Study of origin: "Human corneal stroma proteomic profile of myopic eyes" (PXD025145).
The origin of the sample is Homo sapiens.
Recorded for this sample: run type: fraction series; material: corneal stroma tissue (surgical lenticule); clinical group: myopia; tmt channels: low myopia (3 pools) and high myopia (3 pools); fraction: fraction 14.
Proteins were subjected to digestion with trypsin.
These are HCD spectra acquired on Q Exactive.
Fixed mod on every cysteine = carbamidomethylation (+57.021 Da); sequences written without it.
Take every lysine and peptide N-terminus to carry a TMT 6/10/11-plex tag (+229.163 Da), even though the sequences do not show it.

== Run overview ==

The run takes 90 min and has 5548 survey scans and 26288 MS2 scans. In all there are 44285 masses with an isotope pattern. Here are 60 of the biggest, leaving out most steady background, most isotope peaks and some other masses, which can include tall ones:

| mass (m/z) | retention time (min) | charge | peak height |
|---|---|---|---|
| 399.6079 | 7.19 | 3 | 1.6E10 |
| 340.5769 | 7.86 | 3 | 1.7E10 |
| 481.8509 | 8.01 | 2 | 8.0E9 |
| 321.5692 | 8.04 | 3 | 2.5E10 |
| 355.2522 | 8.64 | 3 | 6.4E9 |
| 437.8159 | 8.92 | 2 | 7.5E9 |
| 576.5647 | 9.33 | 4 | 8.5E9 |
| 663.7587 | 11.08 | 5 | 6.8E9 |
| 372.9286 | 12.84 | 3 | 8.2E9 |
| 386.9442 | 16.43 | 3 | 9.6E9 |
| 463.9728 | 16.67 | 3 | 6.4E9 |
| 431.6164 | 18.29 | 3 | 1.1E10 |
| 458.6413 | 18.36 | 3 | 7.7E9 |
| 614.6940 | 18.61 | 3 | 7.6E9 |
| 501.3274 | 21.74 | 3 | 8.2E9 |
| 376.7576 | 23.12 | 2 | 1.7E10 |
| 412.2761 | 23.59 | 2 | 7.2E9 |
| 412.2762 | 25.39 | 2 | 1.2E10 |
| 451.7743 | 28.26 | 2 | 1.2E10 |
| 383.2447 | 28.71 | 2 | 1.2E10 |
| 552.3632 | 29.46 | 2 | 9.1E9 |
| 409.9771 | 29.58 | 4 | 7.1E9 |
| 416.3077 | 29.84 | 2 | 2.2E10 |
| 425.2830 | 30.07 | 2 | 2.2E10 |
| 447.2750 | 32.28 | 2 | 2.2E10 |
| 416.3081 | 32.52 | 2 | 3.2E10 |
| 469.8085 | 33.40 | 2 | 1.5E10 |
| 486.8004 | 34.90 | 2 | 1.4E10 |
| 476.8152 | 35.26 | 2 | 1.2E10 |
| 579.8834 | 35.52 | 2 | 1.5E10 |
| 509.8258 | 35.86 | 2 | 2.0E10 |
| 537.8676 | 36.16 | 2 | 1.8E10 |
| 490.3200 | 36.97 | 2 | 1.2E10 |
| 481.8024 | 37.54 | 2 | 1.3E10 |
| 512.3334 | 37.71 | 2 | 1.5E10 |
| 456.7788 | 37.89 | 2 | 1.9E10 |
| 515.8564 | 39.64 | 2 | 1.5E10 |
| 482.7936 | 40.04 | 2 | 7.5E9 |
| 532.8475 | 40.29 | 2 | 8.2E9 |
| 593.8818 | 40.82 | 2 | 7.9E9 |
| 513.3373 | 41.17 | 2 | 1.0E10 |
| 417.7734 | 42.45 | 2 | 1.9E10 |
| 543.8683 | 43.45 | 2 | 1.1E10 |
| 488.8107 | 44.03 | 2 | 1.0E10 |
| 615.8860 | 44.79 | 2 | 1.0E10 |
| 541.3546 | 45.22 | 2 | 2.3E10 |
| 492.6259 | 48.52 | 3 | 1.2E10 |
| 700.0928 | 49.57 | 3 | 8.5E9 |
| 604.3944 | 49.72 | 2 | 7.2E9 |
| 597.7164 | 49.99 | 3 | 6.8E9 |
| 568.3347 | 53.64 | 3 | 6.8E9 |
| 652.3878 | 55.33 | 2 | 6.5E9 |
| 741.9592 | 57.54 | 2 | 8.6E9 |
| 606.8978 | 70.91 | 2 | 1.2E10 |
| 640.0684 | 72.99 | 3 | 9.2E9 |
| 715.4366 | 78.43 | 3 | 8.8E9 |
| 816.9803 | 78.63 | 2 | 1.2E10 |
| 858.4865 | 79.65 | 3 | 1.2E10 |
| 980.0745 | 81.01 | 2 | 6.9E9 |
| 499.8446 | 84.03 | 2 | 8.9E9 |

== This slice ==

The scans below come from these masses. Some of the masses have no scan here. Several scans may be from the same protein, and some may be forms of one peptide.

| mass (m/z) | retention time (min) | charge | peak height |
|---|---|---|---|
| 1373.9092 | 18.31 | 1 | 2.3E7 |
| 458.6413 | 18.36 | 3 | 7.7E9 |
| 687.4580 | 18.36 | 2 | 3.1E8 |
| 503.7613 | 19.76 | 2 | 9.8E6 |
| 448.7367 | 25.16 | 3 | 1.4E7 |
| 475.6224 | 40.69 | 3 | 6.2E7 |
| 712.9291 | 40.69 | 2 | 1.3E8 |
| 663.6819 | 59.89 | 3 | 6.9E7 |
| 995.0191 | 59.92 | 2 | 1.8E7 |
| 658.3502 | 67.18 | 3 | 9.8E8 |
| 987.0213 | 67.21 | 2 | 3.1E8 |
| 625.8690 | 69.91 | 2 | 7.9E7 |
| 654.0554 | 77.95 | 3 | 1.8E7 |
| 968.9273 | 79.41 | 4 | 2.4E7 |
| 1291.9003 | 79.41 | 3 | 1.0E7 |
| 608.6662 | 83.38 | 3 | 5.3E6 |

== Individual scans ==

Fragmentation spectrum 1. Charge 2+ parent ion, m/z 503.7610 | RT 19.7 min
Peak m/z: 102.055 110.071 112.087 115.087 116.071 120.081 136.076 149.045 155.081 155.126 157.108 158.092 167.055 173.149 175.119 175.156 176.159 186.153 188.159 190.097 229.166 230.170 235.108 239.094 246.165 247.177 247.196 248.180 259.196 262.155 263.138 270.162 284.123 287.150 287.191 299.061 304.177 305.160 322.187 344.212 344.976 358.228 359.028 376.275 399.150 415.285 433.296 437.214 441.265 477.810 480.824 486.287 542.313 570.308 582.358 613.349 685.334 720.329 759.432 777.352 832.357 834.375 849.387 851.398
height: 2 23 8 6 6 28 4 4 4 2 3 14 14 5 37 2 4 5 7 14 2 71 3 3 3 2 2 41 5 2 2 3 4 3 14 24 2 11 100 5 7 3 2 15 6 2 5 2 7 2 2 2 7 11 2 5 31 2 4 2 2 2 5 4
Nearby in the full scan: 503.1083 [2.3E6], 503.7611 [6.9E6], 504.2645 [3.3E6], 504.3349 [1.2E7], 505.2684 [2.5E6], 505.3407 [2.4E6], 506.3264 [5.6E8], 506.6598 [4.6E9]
What each peak is:
175.12 → y1+
322.19 → y2+
437.21 → y3+
720.33 → y6+
287.19 → b1+
441.27 → b3+
570.31 → b4+
685.33 → b5+
157.11 → y1-H2O+
158.09 → y1-NH3+
304.18 → y2-H2O+
305.16 → y2-NH3+
259.20 → a1+
542.31 → a4+
155.08 → int. PG
284.12 → int. PGE
399.15 → int. PGED
102.06 → imm. E
112.09 → imm. R-NH3
120.08 → imm. F
230.17 → whole tag
Proposed peptide: GPGEDFR (very high)
Protein: Prostaglandin-H2 D-isomerase (PTGDS, P41222)

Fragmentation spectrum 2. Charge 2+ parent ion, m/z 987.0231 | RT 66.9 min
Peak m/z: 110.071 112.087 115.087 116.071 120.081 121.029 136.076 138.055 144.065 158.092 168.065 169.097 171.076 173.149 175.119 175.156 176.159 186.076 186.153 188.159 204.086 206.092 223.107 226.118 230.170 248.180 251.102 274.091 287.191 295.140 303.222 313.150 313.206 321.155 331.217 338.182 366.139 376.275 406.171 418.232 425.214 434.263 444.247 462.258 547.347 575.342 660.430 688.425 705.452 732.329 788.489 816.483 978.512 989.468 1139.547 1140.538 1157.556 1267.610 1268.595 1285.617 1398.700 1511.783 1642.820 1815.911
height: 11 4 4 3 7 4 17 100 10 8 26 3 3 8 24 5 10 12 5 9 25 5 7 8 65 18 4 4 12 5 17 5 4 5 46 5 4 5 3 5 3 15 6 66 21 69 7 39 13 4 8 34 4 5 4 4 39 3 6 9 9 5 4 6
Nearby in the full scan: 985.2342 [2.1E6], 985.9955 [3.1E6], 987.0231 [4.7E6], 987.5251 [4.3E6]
What each peak is:
175.12 → y1+
338.18 → y2+
425.21 → y3+
732.33 → y6+
989.47 → y9+
1157.56 → y11+
1285.62 → y12+
1398.70 → y13+
1511.78 → y14+
1642.82 → y15+
331.22 → b1+
462.26 → b2+
575.34 → b3+
688.43 → b4+
816.48 → b5+
158.09 → y1-NH3+
321.16 → y2-NH3+
1139.55 → y11-H2O+
1140.54 → y11-NH3+
1267.61 → y12-H2O+
1268.60 → y12-NH3+
444.25 → b2-H2O+
303.22 → a1+
434.26 → a2+
547.35 → a3+
660.43 → a4+
788.49 → a5+
978.51 → prec-NH3++
169.10 → int. PA
223.11 → int. SY-CO
226.12 → int. QP
251.10 → int. SY
313.15 → int. PAGS
112.09 → imm. R-NH3
136.08 → imm. Y
230.17 → whole tag
Proposed peptide: TMLLQPAGSLGSYSYR (very high)
Protein: Prostaglandin-H2 D-isomerase (PTGDS, P41222)

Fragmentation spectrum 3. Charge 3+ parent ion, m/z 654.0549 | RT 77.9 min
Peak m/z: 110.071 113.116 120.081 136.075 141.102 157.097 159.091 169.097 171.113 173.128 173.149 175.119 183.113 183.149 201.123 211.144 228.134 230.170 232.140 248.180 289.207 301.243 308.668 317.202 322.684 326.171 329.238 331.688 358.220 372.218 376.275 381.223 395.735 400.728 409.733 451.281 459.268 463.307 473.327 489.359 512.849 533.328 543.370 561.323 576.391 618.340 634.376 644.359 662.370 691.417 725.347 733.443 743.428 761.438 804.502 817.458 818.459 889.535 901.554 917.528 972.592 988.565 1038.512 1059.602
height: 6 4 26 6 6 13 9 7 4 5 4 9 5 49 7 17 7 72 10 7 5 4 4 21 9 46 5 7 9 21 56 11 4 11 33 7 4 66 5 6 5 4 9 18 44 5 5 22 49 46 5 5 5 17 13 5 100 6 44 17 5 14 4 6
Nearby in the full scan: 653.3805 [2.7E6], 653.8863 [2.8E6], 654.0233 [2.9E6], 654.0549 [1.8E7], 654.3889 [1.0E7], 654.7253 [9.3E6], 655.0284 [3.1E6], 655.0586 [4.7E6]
What each peak is:
376.28 → y1+
463.31 → y2+
576.39 → y3+
691.42 → y4+
804.50 → y5+
901.55 → y6+
451.28 → y6++
972.59 → y7+
317.20 → b1+
561.32 → b3+
662.37 → b4+
761.44 → b5+
818.46 → b6+
917.53 → b7+
988.57 → b8+
1059.60 → b9+
644.36 → b4-H2O+
743.43 → b5-H2O+
289.21 → a1+
533.33 → a3+
634.38 → a4+
733.44 → a5+
889.54 → a7+
141.10 → int. AP-CO
157.10 → int. VG
169.10 → int. AP
171.11 → int. VA
173.13 → int. TV-CO
183.11 → int. TV-H2O
183.15 → int. PL-CO
201.12 → int. TV
211.14 → int. PL
228.13 → int. GVA
326.17 → int. PLD
120.08 → imm. F
230.17 → whole tag
Proposed peptide: SPFTVGVAAPLDLSK (very high)
Protein: Filamin-B (FLNB, O75369)

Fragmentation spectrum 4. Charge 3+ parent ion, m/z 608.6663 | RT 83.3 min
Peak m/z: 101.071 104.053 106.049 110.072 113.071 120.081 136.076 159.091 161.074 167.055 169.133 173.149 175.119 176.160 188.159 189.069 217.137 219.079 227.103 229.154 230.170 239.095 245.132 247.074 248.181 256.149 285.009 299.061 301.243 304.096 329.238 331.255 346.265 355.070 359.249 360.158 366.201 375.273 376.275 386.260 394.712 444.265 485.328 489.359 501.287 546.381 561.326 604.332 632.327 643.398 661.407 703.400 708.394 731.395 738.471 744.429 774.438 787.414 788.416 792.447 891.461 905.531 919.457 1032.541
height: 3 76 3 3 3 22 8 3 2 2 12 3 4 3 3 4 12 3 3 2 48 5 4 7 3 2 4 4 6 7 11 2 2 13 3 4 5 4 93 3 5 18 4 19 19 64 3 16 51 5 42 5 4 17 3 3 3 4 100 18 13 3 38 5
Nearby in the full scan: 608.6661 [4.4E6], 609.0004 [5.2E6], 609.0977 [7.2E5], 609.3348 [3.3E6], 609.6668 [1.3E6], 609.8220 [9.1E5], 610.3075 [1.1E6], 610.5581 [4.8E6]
What each peak is:
376.28 → y1+
489.36 → y2+
546.38 → y3+
661.41 → y4+
792.45 → y5+
905.53 → y6+
329.24 → b1+
444.27 → b2+
501.29 → b3+
632.33 → b4+
731.40 → b5+
788.42 → b6+
919.46 → b7+
1032.54 → b8+
359.25 → y1-NH3+
643.40 → y4-H2O+
774.44 → y5-H2O+
301.24 → a1+
604.33 → a4+
703.40 → a5+
891.46 → a7+
161.07 → int. GM-CO
189.07 → int. GM
217.14 → int. ML-CO
219.08 → int. MD-CO
245.13 → int. ML
247.07 → int. MD
304.10 → int. DGM
360.16 → int. LMD
104.05 → imm. M
230.17 → whole tag
Proposed peptide: VDGMVGMLMDGLK (very high)
Protein: Ectonucleotide pyrophosphatase/phosphodiesterase family member 1 (ENPP1, P22413)

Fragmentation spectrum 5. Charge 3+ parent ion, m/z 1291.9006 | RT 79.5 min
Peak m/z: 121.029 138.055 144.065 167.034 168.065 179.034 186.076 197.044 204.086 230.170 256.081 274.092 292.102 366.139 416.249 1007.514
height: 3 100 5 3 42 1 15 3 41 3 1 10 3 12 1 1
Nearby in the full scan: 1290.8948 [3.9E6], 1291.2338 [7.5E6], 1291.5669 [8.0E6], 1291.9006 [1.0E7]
What each peak is: none
Proposed peptide: none found

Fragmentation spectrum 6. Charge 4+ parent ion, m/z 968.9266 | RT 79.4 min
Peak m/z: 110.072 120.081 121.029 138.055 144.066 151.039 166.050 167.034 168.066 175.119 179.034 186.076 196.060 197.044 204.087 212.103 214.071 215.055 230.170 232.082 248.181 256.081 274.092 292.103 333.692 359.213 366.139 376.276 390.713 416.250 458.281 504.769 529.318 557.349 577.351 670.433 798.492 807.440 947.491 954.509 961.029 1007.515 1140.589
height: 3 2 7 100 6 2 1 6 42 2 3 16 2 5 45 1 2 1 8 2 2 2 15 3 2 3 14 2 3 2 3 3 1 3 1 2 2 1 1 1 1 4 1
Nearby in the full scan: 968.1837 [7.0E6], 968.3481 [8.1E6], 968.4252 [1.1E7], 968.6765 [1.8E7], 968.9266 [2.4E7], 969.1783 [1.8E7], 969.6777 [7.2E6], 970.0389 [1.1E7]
What each peak is: none
Proposed peptide: unknown

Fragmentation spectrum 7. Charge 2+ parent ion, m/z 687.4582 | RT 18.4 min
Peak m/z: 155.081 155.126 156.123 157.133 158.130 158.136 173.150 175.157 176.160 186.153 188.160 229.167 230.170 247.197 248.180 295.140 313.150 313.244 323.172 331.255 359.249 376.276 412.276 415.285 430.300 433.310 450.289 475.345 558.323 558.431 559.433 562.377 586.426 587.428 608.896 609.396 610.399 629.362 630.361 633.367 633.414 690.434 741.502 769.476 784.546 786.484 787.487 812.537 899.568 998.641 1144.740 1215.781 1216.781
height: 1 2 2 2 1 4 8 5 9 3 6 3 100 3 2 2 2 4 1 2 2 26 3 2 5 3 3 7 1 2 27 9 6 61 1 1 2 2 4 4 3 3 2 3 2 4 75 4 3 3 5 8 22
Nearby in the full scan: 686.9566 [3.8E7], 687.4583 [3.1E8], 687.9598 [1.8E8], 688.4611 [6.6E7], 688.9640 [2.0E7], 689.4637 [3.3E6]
What each peak is:
376.28 → y1+
475.35 → y2+
562.38 → y3+
633.41 → y4+
690.43 → y5+
787.49 → y6+
587.43 → b1+
741.50 → b3+
812.54 → b4+
899.57 → b5+
450.29 → b5++
998.64 → b6+
359.25 → y1-NH3+
769.48 → y6-H2O+
559.43 → a1+
784.55 → a4+
155.08 → int. PG
313.15 → int. PGAS
230.17 → whole tag
Proposed peptide: KPGASVK (very high)
Protein: Immunoglobulin heavy variable 7-4-1 (IGHV7-4-1, A0A0J9YVY3) (or a close relative)

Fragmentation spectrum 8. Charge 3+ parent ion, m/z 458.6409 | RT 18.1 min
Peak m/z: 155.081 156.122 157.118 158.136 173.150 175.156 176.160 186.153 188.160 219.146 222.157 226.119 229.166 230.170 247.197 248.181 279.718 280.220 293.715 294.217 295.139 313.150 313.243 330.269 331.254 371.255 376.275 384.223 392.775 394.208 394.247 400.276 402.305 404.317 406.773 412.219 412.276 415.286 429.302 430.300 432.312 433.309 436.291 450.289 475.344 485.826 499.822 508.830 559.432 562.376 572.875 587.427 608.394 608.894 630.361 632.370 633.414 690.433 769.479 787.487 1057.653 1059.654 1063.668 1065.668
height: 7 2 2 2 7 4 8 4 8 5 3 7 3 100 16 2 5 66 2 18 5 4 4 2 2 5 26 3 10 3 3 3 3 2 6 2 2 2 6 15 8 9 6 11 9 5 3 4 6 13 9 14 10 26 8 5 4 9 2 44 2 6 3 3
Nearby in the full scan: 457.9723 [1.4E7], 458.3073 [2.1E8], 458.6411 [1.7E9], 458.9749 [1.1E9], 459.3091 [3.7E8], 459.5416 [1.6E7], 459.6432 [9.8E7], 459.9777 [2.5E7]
The same neutral mass as scan 7, at another charge and at about the same time. Shared peaks include scan 7's b1+, b5++, y1+, y2+, y3+, y4+, y5+ and y6+.
What each peak is:
376.28 → y1+
475.34 → y2+
562.38 → y3+
633.41 → y4+
690.43 → y5+
787.49 → y6+
394.25 → y6++
587.43 → b1+
294.22 → b1++
371.26 → b3++
406.77 → b4++
450.29 → b5++
499.82 → b6++
769.48 → y6-H2O+
559.43 → a1+
226.12 → int. PGA
313.15 → int. PGAS
412.22 → int. PGASV
230.17 → whole tag
Proposed peptide: KPGASVK (very high)
Protein: Immunoglobulin heavy variable 7-4-1 (IGHV7-4-1, A0A0J9YVY3) (or a close relative)

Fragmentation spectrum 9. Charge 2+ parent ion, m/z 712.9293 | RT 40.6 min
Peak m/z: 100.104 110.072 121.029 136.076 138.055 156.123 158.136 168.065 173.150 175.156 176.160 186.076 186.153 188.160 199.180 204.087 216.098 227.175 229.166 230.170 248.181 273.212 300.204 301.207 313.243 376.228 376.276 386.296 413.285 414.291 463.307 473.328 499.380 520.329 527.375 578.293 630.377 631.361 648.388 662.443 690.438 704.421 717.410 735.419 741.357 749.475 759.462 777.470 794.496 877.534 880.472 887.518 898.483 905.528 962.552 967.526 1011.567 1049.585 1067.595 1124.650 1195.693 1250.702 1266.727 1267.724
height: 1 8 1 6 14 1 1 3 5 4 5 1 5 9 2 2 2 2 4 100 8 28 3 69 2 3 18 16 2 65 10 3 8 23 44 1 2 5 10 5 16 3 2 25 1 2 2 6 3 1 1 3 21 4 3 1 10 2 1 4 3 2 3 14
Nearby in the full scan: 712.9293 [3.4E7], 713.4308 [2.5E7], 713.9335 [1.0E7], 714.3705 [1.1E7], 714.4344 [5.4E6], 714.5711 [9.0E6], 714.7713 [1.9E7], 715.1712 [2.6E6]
What each peak is:
376.28 → y1+
463.31 → y2+
520.33 → y3+
648.39 → y4+
735.42 → y5+
898.48 → y6+
1011.57 → y7+
1124.65 → y8+
301.21 → b1+
414.29 → b2+
527.38 → b3+
690.44 → b4+
777.47 → b5+
905.53 → b6+
962.55 → b7+
1049.59 → b8+
630.38 → y4-H2O+
631.36 → y4-NH3+
717.41 → y5-H2O+
880.47 → y6-H2O+
759.46 → b5-H2O+
887.52 → b6-H2O+
273.21 → a1+
386.30 → a2+
499.38 → a3+
662.44 → a4+
749.48 → a5+
877.53 → a6+
704.42 → prec-NH3++
199.18 → int. LL-CO
216.10 → int. SQ
227.18 → int. LL
136.08 → imm. Y
230.17 → whole tag
Proposed peptide: ALLYSQGSK (very high)
Protein: Prostaglandin-H2 D-isomerase (PTGDS, P41222)

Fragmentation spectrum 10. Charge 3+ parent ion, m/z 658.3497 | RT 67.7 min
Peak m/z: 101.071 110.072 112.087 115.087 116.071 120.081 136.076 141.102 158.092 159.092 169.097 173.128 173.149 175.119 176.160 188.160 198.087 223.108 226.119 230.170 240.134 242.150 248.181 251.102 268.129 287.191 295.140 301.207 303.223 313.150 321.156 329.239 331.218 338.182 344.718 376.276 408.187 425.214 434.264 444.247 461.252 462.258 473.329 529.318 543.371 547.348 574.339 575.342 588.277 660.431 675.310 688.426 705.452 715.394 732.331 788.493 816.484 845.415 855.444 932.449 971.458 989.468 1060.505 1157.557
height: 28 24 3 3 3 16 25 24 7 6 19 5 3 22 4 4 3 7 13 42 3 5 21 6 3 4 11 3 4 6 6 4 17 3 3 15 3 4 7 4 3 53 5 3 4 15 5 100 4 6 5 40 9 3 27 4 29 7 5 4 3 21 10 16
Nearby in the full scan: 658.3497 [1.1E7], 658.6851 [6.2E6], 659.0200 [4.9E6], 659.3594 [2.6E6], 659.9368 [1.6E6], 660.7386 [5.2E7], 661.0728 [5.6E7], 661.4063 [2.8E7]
The same neutral mass as scan 2, in a different charge state. Shared peaks include scan 2's b4+, b5+, y1+, y2+, y3+, y6+, y9+ and y11+.
What each peak is:
175.12 → y1+
338.18 → y2+
425.21 → y3+
588.28 → y4+
675.31 → y5+
732.33 → y6+
845.42 → y7+
932.45 → y8+
989.47 → y9+
1060.51 → y10+
1157.56 → y11+
331.22 → b1+
462.26 → b2+
575.34 → b3+
688.43 → b4+
816.48 → b5+
158.09 → y1-NH3+
321.16 → y2-NH3+
408.19 → y3-NH3+
971.46 → y9-H2O+
444.25 → b2-H2O+
303.22 → a1+
434.26 → a2+
547.35 → a3+
660.43 → a4+
788.49 → a5+
141.10 → int. PA-CO
169.10 → int. PA
223.11 → int. SY-CO
226.12 → int. QP
242.15 → int. LQ
251.10 → int. SY
313.15 → int. PAGS
101.07 → imm. Q
112.09 → imm. R-NH3
136.08 → imm. Y
230.17 → whole tag
Proposed peptide: TMLLQPAGSLGSYSYR (very high)
Protein: Prostaglandin-H2 D-isomerase (PTGDS, P41222)

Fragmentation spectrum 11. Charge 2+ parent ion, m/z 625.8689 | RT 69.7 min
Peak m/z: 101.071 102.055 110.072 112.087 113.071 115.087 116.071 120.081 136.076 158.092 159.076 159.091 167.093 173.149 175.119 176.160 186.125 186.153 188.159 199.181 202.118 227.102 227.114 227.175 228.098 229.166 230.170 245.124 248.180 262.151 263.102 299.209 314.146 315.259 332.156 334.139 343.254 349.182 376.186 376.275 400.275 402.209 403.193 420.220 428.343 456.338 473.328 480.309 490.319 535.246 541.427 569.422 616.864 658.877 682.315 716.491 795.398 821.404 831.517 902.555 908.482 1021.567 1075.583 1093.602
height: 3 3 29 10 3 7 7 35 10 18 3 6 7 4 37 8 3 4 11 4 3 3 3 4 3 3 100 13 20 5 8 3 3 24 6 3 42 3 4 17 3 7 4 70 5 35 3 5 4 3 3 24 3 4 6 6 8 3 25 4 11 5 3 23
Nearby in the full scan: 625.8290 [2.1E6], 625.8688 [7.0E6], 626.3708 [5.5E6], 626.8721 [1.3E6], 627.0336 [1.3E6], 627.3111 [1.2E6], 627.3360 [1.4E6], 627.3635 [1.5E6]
What each peak is:
175.12 → y1+
262.15 → y2+
349.18 → y3+
908.48 → y8+
343.25 → b1+
902.56 → b6+
158.09 → y1-NH3+
245.12 → y2-NH3+
332.16 → y3-NH3+
315.26 → a1+
616.86 → prec-H2O++
112.09 → imm. R-NH3
230.17 → whole tag
Proposed peptide: LVVPELSSR with a sodium ion in place of a proton (+21.982 Da) (unlocalised) (moderate) or LLISFASDR (very low)
Different peptides fit this precursor.
Protein: Coiled-coil domain-containing protein 22 (CCDC22, O60826), if the peptide is right

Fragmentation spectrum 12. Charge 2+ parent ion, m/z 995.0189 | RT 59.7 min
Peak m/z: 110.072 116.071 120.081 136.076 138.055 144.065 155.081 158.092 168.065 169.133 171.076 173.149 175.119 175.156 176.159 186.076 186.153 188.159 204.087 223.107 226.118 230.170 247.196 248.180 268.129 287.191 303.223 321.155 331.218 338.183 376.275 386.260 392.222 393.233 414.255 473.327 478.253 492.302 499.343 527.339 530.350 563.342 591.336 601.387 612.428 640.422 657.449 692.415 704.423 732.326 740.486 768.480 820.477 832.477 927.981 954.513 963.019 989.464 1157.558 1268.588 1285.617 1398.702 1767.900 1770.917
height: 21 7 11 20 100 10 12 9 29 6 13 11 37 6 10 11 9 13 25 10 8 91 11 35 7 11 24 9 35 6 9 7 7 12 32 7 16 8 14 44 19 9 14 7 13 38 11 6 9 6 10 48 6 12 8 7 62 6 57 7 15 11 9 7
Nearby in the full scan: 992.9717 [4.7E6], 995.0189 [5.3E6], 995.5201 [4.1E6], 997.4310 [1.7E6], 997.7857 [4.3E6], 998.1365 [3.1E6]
Against scan 2, the neutral mass is about 15.99 Da heavier. The peaks in common include scan 2's b1+, y1+, y2+, y6+, y9+, y11+, y12+ and y13+. Moved by the same mass: scan 2's b2+ to 478.25, b3+ to 591.34, b4+ to 704.42, b5+ to 832.48.
What each peak is:
175.12 → y1+
338.18 → y2+
732.33 → y6+
989.46 → y9+
1157.56 → y11+
1285.62 → y12+
1398.70 → y13+
331.22 → b1+
478.25 → b2+
591.34 → b3+
704.42 → b4+
832.48 → b5+
158.09 → y1-NH3+
321.16 → y2-NH3+
1268.59 → y12-NH3+
414.26 → b2-CH4SO+
527.34 → b3-CH4SO+
640.42 → b4-CH4SO+
768.48 → b5-CH4SO+
303.22 → a1+
563.34 → a3+
963.02 → prec-CH4SO++
226.12 → int. PAG
136.08 → imm. Y
230.17 → whole tag
Proposed peptide: TM(+15.99)LLQPAGSLGSYSYR (very high)
Protein: Prostaglandin-H2 D-isomerase (PTGDS, P41222)

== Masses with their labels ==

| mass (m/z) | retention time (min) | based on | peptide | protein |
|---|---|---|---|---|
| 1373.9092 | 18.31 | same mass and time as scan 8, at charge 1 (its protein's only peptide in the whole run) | KPGASVK | IGHV7-4-1 (or a close relative) (rests on one peptide) |
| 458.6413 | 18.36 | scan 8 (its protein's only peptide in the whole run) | KPGASVK | IGHV7-4-1 (or a close relative) (rests on one peptide) |
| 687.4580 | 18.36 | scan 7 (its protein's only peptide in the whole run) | KPGASVK | IGHV7-4-1 (or a close relative) (rests on one peptide) |
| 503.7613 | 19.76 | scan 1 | GPGEDFR | PTGDS |
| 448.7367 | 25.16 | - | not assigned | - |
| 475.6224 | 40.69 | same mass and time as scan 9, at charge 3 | ALLYSQGSK | PTGDS |
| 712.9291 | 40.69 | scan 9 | ALLYSQGSK | PTGDS |
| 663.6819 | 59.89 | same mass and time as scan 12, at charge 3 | TM(+15.99)LLQPAGSLGSYSYR | PTGDS |
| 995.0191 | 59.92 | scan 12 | TM(+15.99)LLQPAGSLGSYSYR | PTGDS |
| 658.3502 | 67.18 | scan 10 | TMLLQPAGSLGSYSYR | PTGDS |
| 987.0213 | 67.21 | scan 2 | TMLLQPAGSLGSYSYR | PTGDS |
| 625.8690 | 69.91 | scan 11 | LVVPELSSR plus a sodium ion in place of a proton (+21.982 Da), site not determined (uncertain) | CCDC22, if the peptide is right |
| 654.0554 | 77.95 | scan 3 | SPFTVGVAAPLDLSK | FLNB |
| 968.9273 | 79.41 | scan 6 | not assigned | - |
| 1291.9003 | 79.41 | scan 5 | not assigned | - |
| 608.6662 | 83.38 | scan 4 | VDGMVGMLMDGLK | ENPP1 |

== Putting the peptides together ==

- Scans 1, 2, 9, 10 and 12: 3 peptides of Prostaglandin-H2 D-isomerase (PTGDS, P41222). These scans cover residues 93-108 and 129-144 of its 190 residues.